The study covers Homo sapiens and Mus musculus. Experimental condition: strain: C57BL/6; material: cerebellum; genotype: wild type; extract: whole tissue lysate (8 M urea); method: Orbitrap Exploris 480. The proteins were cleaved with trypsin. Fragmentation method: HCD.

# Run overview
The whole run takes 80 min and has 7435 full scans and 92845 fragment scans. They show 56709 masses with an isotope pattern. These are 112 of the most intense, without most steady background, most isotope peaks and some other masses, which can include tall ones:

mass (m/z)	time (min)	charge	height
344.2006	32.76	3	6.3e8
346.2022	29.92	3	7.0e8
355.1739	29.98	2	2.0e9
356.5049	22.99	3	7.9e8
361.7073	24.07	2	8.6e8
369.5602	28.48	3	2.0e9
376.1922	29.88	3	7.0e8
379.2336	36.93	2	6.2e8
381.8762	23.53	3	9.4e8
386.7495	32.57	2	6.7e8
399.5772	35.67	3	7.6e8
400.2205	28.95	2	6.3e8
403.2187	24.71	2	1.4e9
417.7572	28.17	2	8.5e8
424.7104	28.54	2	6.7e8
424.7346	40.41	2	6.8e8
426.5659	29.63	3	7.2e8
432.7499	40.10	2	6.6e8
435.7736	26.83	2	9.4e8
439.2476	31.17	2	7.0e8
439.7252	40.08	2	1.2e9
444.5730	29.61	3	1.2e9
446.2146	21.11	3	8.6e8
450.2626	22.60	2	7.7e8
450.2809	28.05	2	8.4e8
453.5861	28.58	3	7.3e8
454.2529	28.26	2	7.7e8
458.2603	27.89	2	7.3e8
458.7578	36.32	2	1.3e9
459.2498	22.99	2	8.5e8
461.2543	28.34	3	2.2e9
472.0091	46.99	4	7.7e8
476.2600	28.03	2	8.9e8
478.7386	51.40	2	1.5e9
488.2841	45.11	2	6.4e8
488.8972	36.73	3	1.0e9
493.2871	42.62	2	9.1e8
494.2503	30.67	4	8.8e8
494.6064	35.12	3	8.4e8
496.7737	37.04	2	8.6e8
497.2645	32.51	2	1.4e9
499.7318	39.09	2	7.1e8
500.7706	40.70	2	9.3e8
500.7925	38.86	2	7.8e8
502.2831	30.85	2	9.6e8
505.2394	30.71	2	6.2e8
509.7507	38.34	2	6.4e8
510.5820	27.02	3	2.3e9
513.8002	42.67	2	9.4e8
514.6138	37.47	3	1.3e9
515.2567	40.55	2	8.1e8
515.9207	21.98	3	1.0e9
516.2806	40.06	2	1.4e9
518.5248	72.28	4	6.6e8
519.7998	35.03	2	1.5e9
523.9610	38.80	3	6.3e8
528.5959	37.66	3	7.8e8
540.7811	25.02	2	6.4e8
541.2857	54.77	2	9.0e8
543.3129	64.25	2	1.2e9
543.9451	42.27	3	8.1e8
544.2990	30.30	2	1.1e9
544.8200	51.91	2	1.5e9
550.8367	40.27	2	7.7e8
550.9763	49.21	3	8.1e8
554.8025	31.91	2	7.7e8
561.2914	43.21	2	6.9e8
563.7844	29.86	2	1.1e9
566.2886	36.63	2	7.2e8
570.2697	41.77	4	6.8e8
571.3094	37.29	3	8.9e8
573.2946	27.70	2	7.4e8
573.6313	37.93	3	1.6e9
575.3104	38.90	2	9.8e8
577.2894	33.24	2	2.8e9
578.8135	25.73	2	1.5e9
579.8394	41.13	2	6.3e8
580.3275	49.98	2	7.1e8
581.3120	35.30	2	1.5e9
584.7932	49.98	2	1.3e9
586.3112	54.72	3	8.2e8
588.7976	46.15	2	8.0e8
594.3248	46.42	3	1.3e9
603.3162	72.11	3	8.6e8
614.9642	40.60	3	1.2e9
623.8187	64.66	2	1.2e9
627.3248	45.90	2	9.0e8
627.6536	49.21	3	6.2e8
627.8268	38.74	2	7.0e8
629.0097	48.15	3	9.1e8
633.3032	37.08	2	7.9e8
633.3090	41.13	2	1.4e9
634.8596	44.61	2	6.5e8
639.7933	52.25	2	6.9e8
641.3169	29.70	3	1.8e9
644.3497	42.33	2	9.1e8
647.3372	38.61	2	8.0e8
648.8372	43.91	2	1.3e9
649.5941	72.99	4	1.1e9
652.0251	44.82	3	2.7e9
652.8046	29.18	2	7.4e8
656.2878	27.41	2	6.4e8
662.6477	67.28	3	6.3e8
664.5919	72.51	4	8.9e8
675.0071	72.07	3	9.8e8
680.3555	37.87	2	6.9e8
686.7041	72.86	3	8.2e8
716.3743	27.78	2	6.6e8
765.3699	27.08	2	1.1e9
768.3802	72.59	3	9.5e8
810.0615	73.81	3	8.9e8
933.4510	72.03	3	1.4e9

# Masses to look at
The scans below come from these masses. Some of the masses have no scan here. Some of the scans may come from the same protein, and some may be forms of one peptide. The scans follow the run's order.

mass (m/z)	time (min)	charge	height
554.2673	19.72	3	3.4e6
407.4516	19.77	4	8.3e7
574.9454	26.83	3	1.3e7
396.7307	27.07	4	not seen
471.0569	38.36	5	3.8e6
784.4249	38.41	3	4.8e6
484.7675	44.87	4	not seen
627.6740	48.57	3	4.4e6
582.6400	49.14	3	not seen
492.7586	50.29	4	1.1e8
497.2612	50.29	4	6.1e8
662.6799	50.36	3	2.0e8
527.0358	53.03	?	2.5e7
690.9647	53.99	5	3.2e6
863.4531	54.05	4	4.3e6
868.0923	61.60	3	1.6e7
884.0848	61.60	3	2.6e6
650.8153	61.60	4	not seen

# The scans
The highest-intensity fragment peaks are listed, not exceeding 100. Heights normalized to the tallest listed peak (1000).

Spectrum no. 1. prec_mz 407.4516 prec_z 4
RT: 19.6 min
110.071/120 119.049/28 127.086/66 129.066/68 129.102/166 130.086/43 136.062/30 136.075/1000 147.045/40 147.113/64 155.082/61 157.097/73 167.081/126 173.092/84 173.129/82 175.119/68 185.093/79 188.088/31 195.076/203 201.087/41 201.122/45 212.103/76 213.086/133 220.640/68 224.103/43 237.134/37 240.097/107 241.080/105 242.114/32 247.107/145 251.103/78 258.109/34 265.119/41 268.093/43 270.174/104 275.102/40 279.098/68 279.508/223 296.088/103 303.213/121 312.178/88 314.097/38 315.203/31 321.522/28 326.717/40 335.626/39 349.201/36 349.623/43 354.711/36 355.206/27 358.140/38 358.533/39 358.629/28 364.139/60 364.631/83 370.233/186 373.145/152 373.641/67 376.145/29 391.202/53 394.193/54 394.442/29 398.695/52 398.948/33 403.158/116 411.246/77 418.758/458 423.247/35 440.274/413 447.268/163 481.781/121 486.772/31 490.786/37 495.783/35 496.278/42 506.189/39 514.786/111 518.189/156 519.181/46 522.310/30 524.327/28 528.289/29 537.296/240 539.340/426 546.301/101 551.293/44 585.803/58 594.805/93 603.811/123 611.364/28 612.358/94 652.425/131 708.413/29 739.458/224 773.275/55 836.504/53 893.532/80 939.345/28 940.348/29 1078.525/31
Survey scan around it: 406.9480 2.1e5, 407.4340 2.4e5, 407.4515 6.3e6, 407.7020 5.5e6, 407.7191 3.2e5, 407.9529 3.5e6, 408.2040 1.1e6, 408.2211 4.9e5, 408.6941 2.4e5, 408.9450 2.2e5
Ion assignments:
mz,ion
147.113,y1 +K
303.213,y2 +R
440.274,y3 +H
220.640,y3++
539.340,y4 +V
270.174,y4++
652.425,y5 +I
326.717,y5++
739.458,y6 +S
370.233,y6++
836.504,y7 +P
418.758,y7++
279.508,y7+++
893.532,y8 +G
447.268,y8++
481.781,y9++ +S(-h2o)
321.522,y9+++
546.301,y10++ +E
603.811,y11++ +D
258.109,b2 +QE
129.102,y1-H2O
130.086,y1-NH3
423.247,y3-NH3
522.310,y4-NH3
537.296,y10-H2O++
594.805,y11-H2O++
240.097,b2-H2O
241.080,b2-NH3
403.158,b3-H2O
518.189,b4-H2O
773.275,b7-H2O
127.086,int(GP-CO)
155.082,int(GP)
157.097,int(PS-CO)
167.081,int(PS-H2O)
173.129,int(SI-CO)
185.093,int(PS)
201.122,int(SI)
224.103,int(S(-h2o)GP)
237.134,int(VH)
242.114,int(GPS)
251.103,int(YD-CO)
279.098,int(YD)
296.088,int(DES(-h2o)-H2O)
314.097,int(DES(-h2o))
110.071,immonium H
136.075,immonium Y
Matches:
#1 QEYDES(-h2o)GPSIVHRK: leaning
#2 QEYDE(-h2o)SGPSIVHRK: doubtful
The fragments leave the site open.

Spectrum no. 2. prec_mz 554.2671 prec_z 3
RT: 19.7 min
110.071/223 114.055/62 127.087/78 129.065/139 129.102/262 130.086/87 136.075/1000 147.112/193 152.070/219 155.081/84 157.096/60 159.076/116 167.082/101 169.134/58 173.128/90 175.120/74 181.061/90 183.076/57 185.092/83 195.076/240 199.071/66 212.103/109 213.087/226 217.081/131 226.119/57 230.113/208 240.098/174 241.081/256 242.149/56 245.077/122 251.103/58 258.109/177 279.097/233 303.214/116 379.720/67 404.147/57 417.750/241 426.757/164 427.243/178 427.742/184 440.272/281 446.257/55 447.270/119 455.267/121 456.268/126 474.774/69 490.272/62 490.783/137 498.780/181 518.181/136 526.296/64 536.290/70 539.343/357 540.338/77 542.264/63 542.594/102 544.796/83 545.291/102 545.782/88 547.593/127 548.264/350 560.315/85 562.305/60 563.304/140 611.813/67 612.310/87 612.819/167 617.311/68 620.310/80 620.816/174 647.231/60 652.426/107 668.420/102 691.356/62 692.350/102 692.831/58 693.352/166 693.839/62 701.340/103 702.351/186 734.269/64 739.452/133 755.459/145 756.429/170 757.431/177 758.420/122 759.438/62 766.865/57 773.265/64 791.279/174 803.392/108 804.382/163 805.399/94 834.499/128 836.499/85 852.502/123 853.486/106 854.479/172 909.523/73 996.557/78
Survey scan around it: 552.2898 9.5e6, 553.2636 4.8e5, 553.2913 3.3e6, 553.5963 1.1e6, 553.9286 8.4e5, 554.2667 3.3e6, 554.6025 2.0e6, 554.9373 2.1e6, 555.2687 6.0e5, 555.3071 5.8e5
Ion assignments:
mz,ion
147.112,y1 +K
303.214,y2 +R
440.272,y3 +H
539.343,y4 +V
652.426,y5 +I
739.452,y6 +S
852.502,y7 +P(ox)
426.757,y7++
909.523,y8 +G
455.267,y8++
996.557,y9 +S
498.780,y9++
563.304,y10++ +E
620.816,y11++ +D
702.351,y12++ +Y
766.865,y13++ +E
258.109,b2 +QE
129.102,y1-H2O
130.086,y1-NH3
834.499,y7-H2O
417.750,y7-H2O++
446.257,y8-H2O++
490.272,y9-NH3++
611.813,y11-H2O++
612.310,y11-NH3++
693.352,y12-H2O++
693.839,y12-NH3++
240.098,b2-H2O
241.081,b2-NH3
404.147,b3-NH3
518.181,b4-H2O
647.231,b5-H2O
734.269,b6-H2O
791.279,b7-H2O
230.113,a2
548.264,parent-H2O+++
199.071,int(ES-H2O)
217.081,int(ES)
245.077,int(DE)
251.103,int(YD-CO)
279.097,int(YD)
110.071,immonium H
136.075,immonium Y
Matches:
#1 QEYDESGP(ox)SIVHRK: leaning

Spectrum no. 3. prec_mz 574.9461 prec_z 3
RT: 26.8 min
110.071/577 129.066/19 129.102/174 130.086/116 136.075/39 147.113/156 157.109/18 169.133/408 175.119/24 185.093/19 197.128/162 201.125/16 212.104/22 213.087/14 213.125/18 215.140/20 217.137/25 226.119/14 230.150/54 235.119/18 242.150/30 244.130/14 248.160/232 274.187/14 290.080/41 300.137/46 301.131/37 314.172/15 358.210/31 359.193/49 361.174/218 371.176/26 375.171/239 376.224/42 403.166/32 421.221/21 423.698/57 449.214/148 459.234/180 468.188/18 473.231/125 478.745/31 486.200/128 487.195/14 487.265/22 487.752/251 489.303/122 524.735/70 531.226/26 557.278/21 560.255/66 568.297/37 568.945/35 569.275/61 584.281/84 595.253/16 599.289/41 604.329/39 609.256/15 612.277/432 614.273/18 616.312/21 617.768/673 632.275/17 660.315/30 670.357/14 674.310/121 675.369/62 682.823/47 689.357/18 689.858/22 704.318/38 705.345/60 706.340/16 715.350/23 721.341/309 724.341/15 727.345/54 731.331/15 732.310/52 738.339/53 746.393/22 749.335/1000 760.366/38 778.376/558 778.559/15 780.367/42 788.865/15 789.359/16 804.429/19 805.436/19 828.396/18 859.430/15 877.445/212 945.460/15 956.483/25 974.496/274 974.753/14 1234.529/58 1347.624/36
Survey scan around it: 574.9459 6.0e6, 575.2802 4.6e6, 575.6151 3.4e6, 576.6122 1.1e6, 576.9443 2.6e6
Ion assignments:
mz,ion
147.113,y1 +K
248.160,y2 +T
489.303,y4 +LQ
604.329,y5 +D
675.369,y6 +A
778.376,y7 +C
877.445,y8 +V
974.496,y9 +P
487.752,y9++
449.214,b3 +RYE
612.277,b4 +Y
749.335,b5 +H
375.171,b5++
423.698,b6++ +P
945.460,b7 +V
473.231,b7++
524.735,b8++ +C
560.255,b9++ +A
1234.529,b10 +D
617.768,b10++
1347.624,b11 +L
674.310,b11++
738.339,b12++ +Q
788.865,b13++ +T
129.102,y1-H2O
130.086,y1-NH3
230.150,y2-H2O
358.210,y3-H2O
359.193,y3-NH3
760.366,y7-H2O
859.430,y8-H2O
956.483,y9-H2O
478.745,y9-H2O++
595.253,b4-NH3
731.331,b5-H2O
732.310,b5-NH3
609.256,b10-NH3++
421.221,a3
584.281,a4
721.341,a5
568.945,parent-H2O+++
569.275,parent-NH3+++
169.133,int(PV-CO)
197.128,int(PV)
235.119,int(HP)
242.150,int(LQ)
290.080,int(CAD)
300.137,int(PVC)
301.131,int(YH)
371.176,int(PVCA)
403.166,int(CADL)
486.200,int(PVCAD)
110.071,immonium H
136.075,immonium Y
Matches:
#1 RYEYHPVCADLQTK: confident

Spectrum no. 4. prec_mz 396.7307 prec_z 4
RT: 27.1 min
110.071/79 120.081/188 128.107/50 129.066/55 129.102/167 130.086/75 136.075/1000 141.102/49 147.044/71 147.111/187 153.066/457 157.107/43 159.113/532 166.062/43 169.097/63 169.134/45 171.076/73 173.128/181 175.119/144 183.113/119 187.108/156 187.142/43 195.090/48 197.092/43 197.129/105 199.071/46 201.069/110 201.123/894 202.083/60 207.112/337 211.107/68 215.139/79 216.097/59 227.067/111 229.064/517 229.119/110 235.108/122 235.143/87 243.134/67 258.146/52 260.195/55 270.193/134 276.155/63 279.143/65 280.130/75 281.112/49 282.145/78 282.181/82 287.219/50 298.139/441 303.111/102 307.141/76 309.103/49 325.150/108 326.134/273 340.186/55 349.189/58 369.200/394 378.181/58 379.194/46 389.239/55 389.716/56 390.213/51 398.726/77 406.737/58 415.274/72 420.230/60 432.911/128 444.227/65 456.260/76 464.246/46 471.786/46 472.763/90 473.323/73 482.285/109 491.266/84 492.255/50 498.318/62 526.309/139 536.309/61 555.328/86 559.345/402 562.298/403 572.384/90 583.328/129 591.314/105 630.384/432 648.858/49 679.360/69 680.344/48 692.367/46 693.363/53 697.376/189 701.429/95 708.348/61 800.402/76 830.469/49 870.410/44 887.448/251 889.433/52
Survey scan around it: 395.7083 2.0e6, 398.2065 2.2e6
Ion assignments:
mz,ion
147.111,y1 +K
260.195,y2 +L
473.323,y4 +GR
572.384,y5 +V
701.429,y6 +E
830.469,y7 +E
472.763,y8++ +N
270.193,b2 +RI
526.309,b4 +QQ
129.102,y1-H2O
130.086,y1-NH3
406.737,y7-H2O++
464.246,y8-NH3++
648.858,y11-NH3++
Matches:
#1 RIQQLNEEVGRLK picked at isotope +1: fairly confident

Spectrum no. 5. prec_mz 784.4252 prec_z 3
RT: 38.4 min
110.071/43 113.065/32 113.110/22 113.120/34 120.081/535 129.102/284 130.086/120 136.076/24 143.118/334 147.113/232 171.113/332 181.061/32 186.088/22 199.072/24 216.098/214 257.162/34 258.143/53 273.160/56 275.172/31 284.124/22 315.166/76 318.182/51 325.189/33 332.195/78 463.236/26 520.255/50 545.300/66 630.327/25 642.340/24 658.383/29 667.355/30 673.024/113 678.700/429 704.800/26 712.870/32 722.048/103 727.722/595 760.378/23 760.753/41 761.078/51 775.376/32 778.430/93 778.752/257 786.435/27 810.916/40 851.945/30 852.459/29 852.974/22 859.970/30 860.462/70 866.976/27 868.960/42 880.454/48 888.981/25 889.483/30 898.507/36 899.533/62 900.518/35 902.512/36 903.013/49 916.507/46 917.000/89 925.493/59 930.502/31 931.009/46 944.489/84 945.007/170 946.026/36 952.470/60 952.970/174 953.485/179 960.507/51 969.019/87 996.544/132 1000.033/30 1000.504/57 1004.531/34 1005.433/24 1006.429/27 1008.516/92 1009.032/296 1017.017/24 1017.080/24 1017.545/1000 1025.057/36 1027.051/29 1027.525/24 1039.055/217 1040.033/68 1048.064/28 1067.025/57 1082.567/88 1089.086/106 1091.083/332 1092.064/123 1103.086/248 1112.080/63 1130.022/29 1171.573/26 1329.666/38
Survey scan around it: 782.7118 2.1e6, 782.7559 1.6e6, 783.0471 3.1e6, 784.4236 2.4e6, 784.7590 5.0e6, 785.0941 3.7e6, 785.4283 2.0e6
Ion assignments:
mz,ion
147.113,y1 +K
275.172,y2 +Q
332.195,y3 +G
463.236,y4 +M
520.255,y5 +G
1171.573,y11
712.870,y13++ +PR
868.960,y16++ +VGR
925.493,y17++ +I
969.019,y18++ +S
1017.545,y19++ +P
678.700,y19+++
1091.083,y20++ +F
727.722,y20+++
171.113,b2 +AV
318.182,b3 +F
866.976,b16++
916.507,b17++ +V
945.007,b18++ +G
1039.055,b20++ +MG
1103.086,b21++ +Q
129.102,y1-H2O
130.086,y1-NH3
257.162,y2-H2O
258.143,y2-NH3
315.166,y3-NH3
810.916,y15-NH3++
860.462,y16-NH3++
917.000,y17-NH3++
960.507,y18-NH3++
1009.032,y19-NH3++
1082.567,y20-NH3++
143.118,a2
778.430,parent-H2O+++
778.752,parent-NH3+++
186.088,int(QG)
110.071,immonium H
120.081,immonium F
Matches:
#1 AVFPSIVGRPRHQGVMVGMGQK: confident

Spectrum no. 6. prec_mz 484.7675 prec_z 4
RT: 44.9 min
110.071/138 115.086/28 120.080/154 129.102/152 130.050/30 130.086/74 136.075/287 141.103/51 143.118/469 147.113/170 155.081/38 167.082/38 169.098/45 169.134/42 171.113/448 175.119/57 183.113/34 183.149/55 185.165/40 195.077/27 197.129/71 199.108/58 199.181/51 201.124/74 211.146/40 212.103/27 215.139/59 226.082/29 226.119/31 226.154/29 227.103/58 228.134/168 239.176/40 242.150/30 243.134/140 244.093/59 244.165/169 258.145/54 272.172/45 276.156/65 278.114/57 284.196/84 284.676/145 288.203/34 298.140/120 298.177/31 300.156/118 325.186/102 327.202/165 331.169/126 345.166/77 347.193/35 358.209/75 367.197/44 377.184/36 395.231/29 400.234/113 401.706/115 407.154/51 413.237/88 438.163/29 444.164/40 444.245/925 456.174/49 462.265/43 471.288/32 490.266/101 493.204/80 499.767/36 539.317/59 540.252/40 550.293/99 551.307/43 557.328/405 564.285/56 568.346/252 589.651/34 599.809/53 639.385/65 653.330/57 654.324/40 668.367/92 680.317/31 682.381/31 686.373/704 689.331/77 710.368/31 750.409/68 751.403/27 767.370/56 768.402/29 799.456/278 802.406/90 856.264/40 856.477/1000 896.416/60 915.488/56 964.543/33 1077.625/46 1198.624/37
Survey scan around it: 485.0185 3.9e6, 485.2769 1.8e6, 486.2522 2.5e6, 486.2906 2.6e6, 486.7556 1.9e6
Ion assignments:
mz,ion
147.113,y1 +K
244.165,y2 +P
358.209,y3 +N
471.288,y4 +L
568.346,y5 +P
284.676,y5++
639.385,y6 +A
964.543,y9 +LT(-h2o)E
1077.625,y10 +L
539.317,y10++
171.113,b2 +VA
129.102,y1-H2O
130.086,y1-NH3
226.154,y2-H2O
750.409,y7-H2O
751.403,y7-NH3
143.118,a2
298.140,int(APE)
325.186,int(PLN)
493.204,int(PEEH)
110.071,immonium H
Matches:
#1 VAPEEHPVLLT(-h2o)EAPLNPK: tentative
#2 VAPEEHPVLLTE(-h2o)APLNPK: doubtful
The fragments leave the site open.

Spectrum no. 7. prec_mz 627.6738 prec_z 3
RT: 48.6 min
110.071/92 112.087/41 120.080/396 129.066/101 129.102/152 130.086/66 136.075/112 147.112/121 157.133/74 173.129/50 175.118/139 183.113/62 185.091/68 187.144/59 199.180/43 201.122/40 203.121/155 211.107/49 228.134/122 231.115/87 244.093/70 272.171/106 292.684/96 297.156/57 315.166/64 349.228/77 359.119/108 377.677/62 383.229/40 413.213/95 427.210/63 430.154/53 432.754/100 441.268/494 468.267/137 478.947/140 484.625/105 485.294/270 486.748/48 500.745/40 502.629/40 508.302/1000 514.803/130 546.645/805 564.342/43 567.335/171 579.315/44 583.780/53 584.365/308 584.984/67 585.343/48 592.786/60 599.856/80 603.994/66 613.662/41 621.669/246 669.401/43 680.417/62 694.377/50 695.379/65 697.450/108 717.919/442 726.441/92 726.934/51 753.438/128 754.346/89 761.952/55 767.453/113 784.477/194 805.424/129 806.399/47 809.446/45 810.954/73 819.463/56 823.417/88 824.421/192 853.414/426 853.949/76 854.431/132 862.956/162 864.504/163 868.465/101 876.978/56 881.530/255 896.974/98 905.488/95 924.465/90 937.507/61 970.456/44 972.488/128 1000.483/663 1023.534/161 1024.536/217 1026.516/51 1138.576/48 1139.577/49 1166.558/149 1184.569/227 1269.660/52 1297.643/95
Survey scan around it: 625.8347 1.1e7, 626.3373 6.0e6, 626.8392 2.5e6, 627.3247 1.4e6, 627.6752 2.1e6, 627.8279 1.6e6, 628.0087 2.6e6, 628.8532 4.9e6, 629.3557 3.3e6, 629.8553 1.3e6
Ion assignments:
mz,ion
175.118,y1 +R
272.171,y2 +P
485.294,y4 +GR
584.365,y5 +V
292.684,y5++
697.450,y6 +I
349.228,y6++
784.477,y7 +S
881.530,y8 +P
441.268,y8++
514.803,y9++ +F
564.342,y10++ +V
599.856,y11++ +A
761.952,y14++ +APR
819.463,y15++ +D
546.645,y15+++
876.978,y16++ +D
584.984,y16+++
905.488,y17++ +G
603.994,y17+++
129.066,b2 +AG
244.093,b3 +D
359.119,b4 +D
430.154,b5 +A
754.346,b8 +PRA
377.677,b8++
853.414,b9 +V
427.210,b9++
1000.483,b10 +F
500.745,b10++
1184.569,b12 +PS
592.786,b12++
1297.643,b13 +I
805.424,b16++ +VGR
853.949,b17++ +P
468.267,y4-NH3
567.335,y5-NH3
680.417,y6-NH3
767.453,y7-NH3
864.504,y8-NH3
432.754,y8-NH3++
717.919,y13-NH3++
753.438,y14-NH3++
810.954,y15-NH3++
868.465,y16-NH3++
896.974,y17-NH3++
1166.558,b12-H2O
583.780,b12-H2O++
972.488,a10
1269.660,a13
621.669,parent-H2O+++
173.129,int(SI-CO)
183.113,int(SI-H2O)
185.091,int(PS)
201.122,int(SI)
112.087,immonium R-NH3
120.080,immonium F
Matches:
#1 AGDDAPRAVFPSIVGRPR: confident

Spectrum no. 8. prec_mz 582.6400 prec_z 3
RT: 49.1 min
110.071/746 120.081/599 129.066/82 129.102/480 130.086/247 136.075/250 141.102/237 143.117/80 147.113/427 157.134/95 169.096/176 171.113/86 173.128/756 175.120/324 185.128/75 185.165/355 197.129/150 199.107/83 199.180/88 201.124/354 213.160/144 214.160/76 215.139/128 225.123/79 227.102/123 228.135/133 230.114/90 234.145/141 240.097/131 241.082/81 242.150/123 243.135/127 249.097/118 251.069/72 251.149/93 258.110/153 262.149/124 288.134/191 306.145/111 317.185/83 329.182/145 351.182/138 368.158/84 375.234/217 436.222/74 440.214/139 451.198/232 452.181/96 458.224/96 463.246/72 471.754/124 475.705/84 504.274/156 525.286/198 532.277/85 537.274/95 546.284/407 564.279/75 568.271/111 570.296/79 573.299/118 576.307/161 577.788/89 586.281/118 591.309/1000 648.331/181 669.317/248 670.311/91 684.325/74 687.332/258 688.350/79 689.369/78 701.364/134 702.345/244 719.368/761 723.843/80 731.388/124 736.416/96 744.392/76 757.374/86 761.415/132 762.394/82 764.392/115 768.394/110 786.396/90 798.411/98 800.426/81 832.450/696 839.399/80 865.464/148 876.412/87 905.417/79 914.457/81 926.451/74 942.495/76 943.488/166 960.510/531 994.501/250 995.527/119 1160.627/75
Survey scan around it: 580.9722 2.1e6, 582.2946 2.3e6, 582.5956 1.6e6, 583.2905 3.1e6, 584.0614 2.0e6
Ion assignments:
mz,ion
175.120,y1 +R
262.149,y2 +S
375.234,y3 +L
504.274,y4 +E
591.309,y5 +S
719.368,y6 +Q
832.450,y7 +L
960.510,y8 +Q
1160.627,y10 +TV
201.124,b2 +SL
329.182,b3 +Q
458.224,b4 +E
586.281,b5 +Q
687.332,b6 +T
786.396,b7 +V
914.457,b8 +Q
573.299,y5-H2O
701.364,y6-H2O
702.345,y6-NH3
351.182,y6-H2O++
942.495,y8-H2O
943.488,y8-NH3
471.754,y8-H2O++
764.392,y13-H2O++
440.214,b4-H2O
568.271,b5-H2O
669.317,b6-H2O
670.311,b6-NH3
768.394,b7-H2O
173.128,a2
215.139,int(EL-CO)
225.123,int(EL-H2O)
228.135,int(VQ)
230.114,int(QT)
240.097,int(QE-H2O)
242.150,int(LQ)
243.135,int(EL)
258.110,int(QE)
Matches:
#1 SLQEQTVQLQSELSR: confident

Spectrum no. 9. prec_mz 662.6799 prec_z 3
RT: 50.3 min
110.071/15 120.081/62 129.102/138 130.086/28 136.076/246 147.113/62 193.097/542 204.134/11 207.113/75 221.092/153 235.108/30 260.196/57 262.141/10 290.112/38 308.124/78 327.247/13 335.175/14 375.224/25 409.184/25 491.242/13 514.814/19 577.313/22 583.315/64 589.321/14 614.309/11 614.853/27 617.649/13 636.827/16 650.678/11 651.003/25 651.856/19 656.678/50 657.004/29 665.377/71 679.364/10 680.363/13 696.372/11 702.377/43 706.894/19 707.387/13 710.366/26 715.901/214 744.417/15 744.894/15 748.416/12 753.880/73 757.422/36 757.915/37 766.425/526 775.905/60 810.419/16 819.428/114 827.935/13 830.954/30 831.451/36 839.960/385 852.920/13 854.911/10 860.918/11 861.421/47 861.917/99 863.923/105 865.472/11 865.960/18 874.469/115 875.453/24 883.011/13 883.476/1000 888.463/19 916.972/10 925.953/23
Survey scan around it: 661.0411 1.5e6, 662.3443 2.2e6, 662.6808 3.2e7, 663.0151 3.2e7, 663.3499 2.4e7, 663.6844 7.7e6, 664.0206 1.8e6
Ion assignments:
mz,ion
147.113,y1 +K
260.196,y2 +I
375.224,y3 +D
514.814,y8++
614.853,y10++ +AE
665.377,y11++ +T
715.901,y12++ +T
766.425,y13++ +T
839.960,y14++ +F
883.476,y15++ +S
589.321,y15+++
221.092,b2 +GY
308.124,b3 +S
863.923,b15++
129.102,y1-H2O
130.086,y1-NH3
706.894,y12-H2O++
707.387,y12-NH3++
757.422,y13-H2O++
757.915,y13-NH3++
830.954,y14-H2O++
831.451,y14-NH3++
874.469,y15-H2O++
290.112,b3-H2O
854.911,b15-H2O++
193.097,a2
656.678,parent-H2O+++
657.004,parent-NH3+++
207.113,int(SF-CO)
235.108,int(SF)
120.081,immonium F
136.076,immonium Y
Matches:
#1 GYSFTTTAEREIVRDIK: confident

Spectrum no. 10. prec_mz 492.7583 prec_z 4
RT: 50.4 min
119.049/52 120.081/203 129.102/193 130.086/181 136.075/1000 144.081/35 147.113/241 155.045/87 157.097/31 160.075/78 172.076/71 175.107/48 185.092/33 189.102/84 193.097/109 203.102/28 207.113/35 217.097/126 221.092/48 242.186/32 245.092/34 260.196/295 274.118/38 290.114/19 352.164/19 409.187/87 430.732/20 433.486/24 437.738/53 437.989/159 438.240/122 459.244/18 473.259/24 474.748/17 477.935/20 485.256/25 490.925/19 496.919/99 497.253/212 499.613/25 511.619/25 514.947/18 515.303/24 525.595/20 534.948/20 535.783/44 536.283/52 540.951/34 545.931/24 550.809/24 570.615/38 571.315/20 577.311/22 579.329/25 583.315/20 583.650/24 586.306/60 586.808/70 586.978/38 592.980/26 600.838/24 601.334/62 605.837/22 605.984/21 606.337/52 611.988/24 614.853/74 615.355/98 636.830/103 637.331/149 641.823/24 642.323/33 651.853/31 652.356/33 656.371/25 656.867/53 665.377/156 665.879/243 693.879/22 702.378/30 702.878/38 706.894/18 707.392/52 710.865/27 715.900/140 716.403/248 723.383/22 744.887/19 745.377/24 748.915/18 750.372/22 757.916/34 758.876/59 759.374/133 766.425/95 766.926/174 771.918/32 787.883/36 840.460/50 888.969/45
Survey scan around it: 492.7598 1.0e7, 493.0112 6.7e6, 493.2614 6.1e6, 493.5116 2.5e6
Against scan 9, this peptide measures about 18.01 Da lighter. Shared peaks include scan 9's b2, y1, y2, y10++, y11++, y12++ and y13++. Shifted by that mass, divided by the ion's charge: scan 9's b3 to 290.114, y15+++ to 583.315.
Ion assignments:
mz,ion
147.113,y1 +K
260.196,y2 +I
579.329,y9++
614.853,y10++ +A
665.377,y11++ +T
715.900,y12++ +T
766.425,y13++ +T
583.315,y15+++ +S(-h2o)F
437.738,y15++++
221.092,b2 +GY
290.114,b3 +S(-h2o)
129.102,y1-H2O
130.086,y1-NH3
242.186,y2-H2O
606.337,y10-NH3++
656.371,y11-H2O++
656.867,y11-NH3++
706.894,y12-H2O++
707.392,y12-NH3++
757.916,y13-NH3++
193.097,a2
120.081,immonium F
136.075,immonium Y
583.650,y15+++ isotope
615.355,y10++ isotope
665.879,y11++ isotope
766.926,y13++ isotope
Matches:
#1 GYS(-h2o)FTTTAEREIVRDIK: leaning
#2 GYSFT(-h2o)TTAEREIVRDIK: doubtful
The fragments leave the site open.

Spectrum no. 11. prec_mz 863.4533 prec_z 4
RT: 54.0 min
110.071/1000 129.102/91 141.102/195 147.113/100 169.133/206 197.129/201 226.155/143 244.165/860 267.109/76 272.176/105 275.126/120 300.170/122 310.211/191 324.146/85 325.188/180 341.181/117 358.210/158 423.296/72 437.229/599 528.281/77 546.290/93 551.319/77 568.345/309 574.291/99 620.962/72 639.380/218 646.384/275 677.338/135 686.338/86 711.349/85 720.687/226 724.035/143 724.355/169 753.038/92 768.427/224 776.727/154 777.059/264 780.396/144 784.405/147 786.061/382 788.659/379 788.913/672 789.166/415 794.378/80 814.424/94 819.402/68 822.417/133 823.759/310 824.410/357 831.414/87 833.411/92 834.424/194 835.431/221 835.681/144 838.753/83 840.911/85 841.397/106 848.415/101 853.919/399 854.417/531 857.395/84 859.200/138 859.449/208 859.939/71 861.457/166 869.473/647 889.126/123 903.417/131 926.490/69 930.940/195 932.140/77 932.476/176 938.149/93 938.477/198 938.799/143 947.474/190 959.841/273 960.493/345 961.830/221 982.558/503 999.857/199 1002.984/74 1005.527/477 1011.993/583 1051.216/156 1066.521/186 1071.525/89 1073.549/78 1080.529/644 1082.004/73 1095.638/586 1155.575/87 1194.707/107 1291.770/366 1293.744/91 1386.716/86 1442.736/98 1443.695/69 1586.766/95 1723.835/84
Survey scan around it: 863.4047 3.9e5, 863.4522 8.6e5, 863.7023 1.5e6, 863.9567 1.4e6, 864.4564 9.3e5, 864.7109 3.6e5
Ion assignments:
mz,ion
147.113,y1 +K
244.165,y2 +P
358.210,y3 +N
568.345,y5 +PL
639.380,y6 +A
768.427,y7 +E
869.473,y8 +T
982.558,y9 +L
1095.638,y10 +L
1194.707,y11 +V
1291.770,y12 +P
646.384,y12++
959.841,y25+++
1005.527,y26+++ +H
1051.216,y27+++ +H
788.659,y27++++
300.170,b2 +IW
437.229,b3 +H
574.291,b4 +H
822.417,b6 +TF
834.424,b13++
947.474,b15++ +PE
1011.993,b16++ +E
1080.529,b17++ +H
720.687,b17+++
753.038,b18+++ +P
786.061,b19+++ +V
823.759,b20+++ +L
861.457,b21+++ +L
938.149,b23+++ +TE
961.830,b24+++ +A
129.102,y1-H2O
226.155,y2-H2O
341.181,y3-NH3
551.319,y5-NH3
835.431,y15-NH3++
938.477,b15-H2O++
1002.984,b16-H2O++
1071.525,b17-H2O++
272.176,a2
546.290,a4
859.200,parent-NH3++++
169.133,int(PV-CO)
197.129,int(PV)
267.109,int(EH)
275.126,int(HH)
310.211,int(PVL)
324.146,int(WH)
325.188,int(PLN)
423.296,int(PVLL)
110.071,immonium H
788.913,y27++++ isotope
789.166,y27++++ 2nd isotope
859.449,parent-NH3++++ isotope
Matches:
#1 IWHHTFYNELRVAPEEHPVLLTEAPLNPK: confident

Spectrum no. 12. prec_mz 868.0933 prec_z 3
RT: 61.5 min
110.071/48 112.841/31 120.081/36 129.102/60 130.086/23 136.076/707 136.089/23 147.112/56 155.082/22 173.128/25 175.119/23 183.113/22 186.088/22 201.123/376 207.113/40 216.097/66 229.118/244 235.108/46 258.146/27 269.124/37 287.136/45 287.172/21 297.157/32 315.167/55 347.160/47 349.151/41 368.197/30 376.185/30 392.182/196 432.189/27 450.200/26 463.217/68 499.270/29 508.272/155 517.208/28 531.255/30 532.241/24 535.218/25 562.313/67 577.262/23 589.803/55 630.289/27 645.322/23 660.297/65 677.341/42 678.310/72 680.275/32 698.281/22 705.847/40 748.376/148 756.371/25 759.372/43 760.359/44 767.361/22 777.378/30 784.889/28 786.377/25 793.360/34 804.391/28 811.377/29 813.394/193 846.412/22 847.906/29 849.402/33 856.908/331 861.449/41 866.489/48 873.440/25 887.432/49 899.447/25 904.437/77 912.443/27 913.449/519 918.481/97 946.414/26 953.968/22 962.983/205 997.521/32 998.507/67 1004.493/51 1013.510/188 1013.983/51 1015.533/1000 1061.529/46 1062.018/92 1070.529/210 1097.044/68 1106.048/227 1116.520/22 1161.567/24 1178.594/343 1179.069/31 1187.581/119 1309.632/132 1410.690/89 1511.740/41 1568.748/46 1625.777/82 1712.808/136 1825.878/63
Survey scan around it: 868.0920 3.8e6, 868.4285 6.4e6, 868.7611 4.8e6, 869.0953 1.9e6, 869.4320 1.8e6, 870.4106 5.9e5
Ion assignments:
mz,ion
147.112,y1 +K
562.313,y4 +RMQ
677.341,y5 +D
748.376,y6 +A
918.481,y8 +GI
1015.533,y9 +P
508.272,y9++
1178.594,y10 +Y
589.803,y10++
1309.632,y11 +M
1410.690,y12 +T
705.847,y12++
1511.740,y13 +T
756.371,y13++
1568.748,y14 +G
784.889,y14++
1625.777,y15 +G
813.394,y15++
1712.808,y16 +S
856.908,y16++
1825.878,y17 +L
913.449,y17++
962.983,y18++ +V
1013.510,y19++ +T
1070.529,y20++ +N
1106.048,y21++ +A
1187.581,y22++ +Y
229.118,b2 +DL
392.182,b3 +Y
463.217,b4 +A
577.262,b5 +N
678.310,b6 +T
777.378,b7 +V
129.102,y1-H2O
130.086,y1-NH3
258.146,y2-NH3
997.521,y9-H2O
998.507,y9-NH3
499.270,y9-H2O++
1161.567,y10-NH3
804.391,y15-H2O++
847.906,y16-H2O++
904.437,y17-H2O++
1061.529,y20-H2O++
1062.018,y20-NH3++
1097.044,y21-H2O++
1179.069,y22-NH3++
660.297,b6-H2O
759.372,b7-H2O
873.440,b8-NH3
201.123,a2
155.082,int(PG)
186.088,int(AN)
207.113,int(YA-CO)
216.097,int(NT)
235.108,int(YA)
269.124,int(ANT-H2O)
287.136,int(ANT)
297.157,int(NTV-H2O)
315.167,int(NTV)
349.151,int(YAN)
450.200,int(YANT)
136.076,immonium Y
Matches:
#1 DLYANTVLSGGTTMYPGIADRMQK: tentative
#2 DLYANTVLSGGTTMYPGLADRMQK: tentative
Mass alone cannot separate the I and L versions.

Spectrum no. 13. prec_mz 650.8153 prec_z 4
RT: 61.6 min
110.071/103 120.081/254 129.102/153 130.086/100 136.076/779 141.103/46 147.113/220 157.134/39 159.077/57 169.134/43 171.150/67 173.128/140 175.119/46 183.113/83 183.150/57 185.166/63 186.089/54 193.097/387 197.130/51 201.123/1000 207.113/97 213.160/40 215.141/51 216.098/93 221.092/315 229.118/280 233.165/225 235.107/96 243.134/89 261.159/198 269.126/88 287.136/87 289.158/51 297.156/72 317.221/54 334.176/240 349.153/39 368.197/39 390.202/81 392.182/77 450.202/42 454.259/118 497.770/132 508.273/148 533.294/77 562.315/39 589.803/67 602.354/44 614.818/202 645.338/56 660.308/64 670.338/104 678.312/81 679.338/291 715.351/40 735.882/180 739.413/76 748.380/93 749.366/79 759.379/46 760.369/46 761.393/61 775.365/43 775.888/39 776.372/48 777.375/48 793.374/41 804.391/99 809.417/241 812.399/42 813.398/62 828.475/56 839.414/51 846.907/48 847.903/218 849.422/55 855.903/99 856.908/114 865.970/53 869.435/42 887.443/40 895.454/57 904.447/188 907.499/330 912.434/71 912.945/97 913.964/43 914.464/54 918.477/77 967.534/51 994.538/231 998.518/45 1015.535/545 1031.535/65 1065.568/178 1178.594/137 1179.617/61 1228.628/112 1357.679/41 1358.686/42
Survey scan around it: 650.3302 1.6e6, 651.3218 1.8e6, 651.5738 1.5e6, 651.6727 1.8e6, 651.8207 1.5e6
Ion assignments:
mz,ion
147.113,y1 +K
562.315,y4 +RMQ
748.380,y6 +AD
918.477,y8 +GI
1015.535,y9 +P
508.273,y9++
1178.594,y10 +Y
589.803,y10++
812.399,y15++
855.903,y16++ +S
912.434,y17++ +L
229.118,b2 +DL
392.182,b3 +Y
678.312,b6 +ANT
777.375,b7 +V
129.102,y1-H2O
130.086,y1-NH3
998.518,y9-NH3
775.365,y14-NH3++
846.907,y16-H2O++
660.308,b6-H2O
759.379,b7-H2O
201.123,a2
269.126,int(ANT-H2O)
287.136,int(ANT)
349.153,int(YAN)
136.076,immonium Y
Matches:
#1 DLYANTVLSGGT(-h2o)TM(ox)YPGIADRMQK: doubtful
#2 DLYANTVLSGGT(-h2o)TM(ox)YPGLADRMQK: doubtful
#3 DLYANTVLSGGTT(-h2o)M(ox)YPGIADRMQK: doubtful

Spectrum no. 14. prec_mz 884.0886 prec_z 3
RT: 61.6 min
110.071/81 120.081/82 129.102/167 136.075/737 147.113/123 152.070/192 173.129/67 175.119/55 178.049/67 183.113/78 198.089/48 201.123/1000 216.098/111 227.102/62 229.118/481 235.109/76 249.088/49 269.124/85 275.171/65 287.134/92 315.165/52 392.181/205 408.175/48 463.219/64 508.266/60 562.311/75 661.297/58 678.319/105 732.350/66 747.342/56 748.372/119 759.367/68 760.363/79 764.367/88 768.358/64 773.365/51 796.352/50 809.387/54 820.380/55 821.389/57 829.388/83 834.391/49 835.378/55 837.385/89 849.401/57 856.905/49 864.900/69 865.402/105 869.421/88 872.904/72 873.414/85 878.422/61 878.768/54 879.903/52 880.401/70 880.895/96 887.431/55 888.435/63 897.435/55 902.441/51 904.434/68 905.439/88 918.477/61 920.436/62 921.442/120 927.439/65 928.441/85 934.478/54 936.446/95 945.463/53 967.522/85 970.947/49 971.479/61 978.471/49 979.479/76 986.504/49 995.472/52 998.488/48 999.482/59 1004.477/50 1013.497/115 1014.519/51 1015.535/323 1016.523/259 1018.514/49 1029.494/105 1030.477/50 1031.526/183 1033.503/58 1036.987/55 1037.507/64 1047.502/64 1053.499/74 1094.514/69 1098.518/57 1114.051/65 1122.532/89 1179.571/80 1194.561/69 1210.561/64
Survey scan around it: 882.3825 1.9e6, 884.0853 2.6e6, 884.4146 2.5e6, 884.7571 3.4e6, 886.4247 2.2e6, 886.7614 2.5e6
Ion assignments:
mz,ion
147.113,y1 +K
275.171,y2 +Q
562.311,y4 +RM
748.372,y6 +AD
918.477,y8 +GI
1031.526,y9 +P(ox)
837.385,y15++
880.895,y16++ +S
1037.507,y19++ +TVL
1094.514,y20++ +N
229.118,b2 +DL
392.181,b3 +Y
463.219,b4 +A
678.319,b6 +NT
129.102,y1-H2O
1014.519,y9-NH3
928.441,y17-H2O++
978.471,y18-NH3++
759.367,b7-H2O
760.363,b7-NH3
201.123,a2
878.422,parent-NH3+++
198.089,int(NT-H2O)
216.098,int(NT)
235.109,int(YA)
269.124,int(ANT-H2O)
287.134,int(ANT)
315.165,int(NTV)
136.075,immonium Y
Matches:
#1 DLYANTVLSGGTTM(diox)YP(ox)GIADRMQK: tentative
#2 DLYANTVLSGGTTM(diox)YPGIADRM(ox)QK: doubtful
#3 DLYANTVLSGGTTM(diox)YPGLADRM(ox)QK: doubtful

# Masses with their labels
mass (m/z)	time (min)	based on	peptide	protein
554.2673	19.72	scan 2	QEYDESGP(ox)SIVHRK (uncertain)	Actg1 (or a close relative), if the peptide is right
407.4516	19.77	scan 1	QEYDES(-h2o)GPSIVHRK (site uncertain)	Actg1 (or a close relative)
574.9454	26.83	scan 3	RYEYHPVCADLQTK	Chchd3
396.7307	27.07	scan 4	RIQQLNEEVGRLK picked at isotope +1	Tpr
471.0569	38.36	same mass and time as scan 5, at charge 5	AVFPSIVGRPRHQGVMVGMGQK	Actg1 (or a close relative)
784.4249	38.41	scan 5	AVFPSIVGRPRHQGVMVGMGQK	Actg1 (or a close relative)
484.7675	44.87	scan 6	VAPEEHPVLLT(-h2o)EAPLNPK (site uncertain)	Actg1 (or a close relative)
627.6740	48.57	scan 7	AGDDAPRAVFPSIVGRPR	Actg1 (or a close relative)
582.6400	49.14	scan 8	SLQEQTVQLQSELSR	Tpr
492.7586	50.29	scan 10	GYS(-h2o)FTTTAEREIVRDIK (site uncertain)	Actg1 (or a close relative)
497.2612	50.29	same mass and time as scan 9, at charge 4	GYSFTTTAEREIVRDIK	Actg1 (or a close relative)
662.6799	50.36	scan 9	GYSFTTTAEREIVRDIK	Actg1 (or a close relative)
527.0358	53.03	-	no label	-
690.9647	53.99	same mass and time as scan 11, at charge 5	IWHHTFYNELRVAPEEHPVLLTEAPLNPK	Actg1 (or a close relative)
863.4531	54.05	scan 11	IWHHTFYNELRVAPEEHPVLLTEAPLNPK	Actg1 (or a close relative)
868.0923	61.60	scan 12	DLYANTVLSGGTTMYPGIADRMQK (I or L uncertain)	Actg1 (or a close relative)
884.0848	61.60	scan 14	DLYANTVLSGGTTM(diox)YP(ox)GIADRMQK (site uncertain)	Actg1 (or a close relative)
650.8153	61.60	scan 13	DLYANTVLSGGT(-h2o)TM(ox)YPGIADRMQK (site uncertain)	Actg1 (or a close relative)

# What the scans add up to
- Scans 1, 5, 6, 7, 9, 10, 11, 12, 13 and 14: 7 peptides of Actin, cytoplasmic 2 (Actg1, P63260). These scans cover residues 22-50, 85-113, 197-213, 292-315 and 360-373 of its 375 residues. Each could also come from a close relative. Scan 2 may belong here too.
- Scans 4 and 8: 2 peptides of Nucleoprotein TPR (Tpr, F6ZDS4). These scans cover residues 1441-1453 and 1587-1601 of its 2431 residues.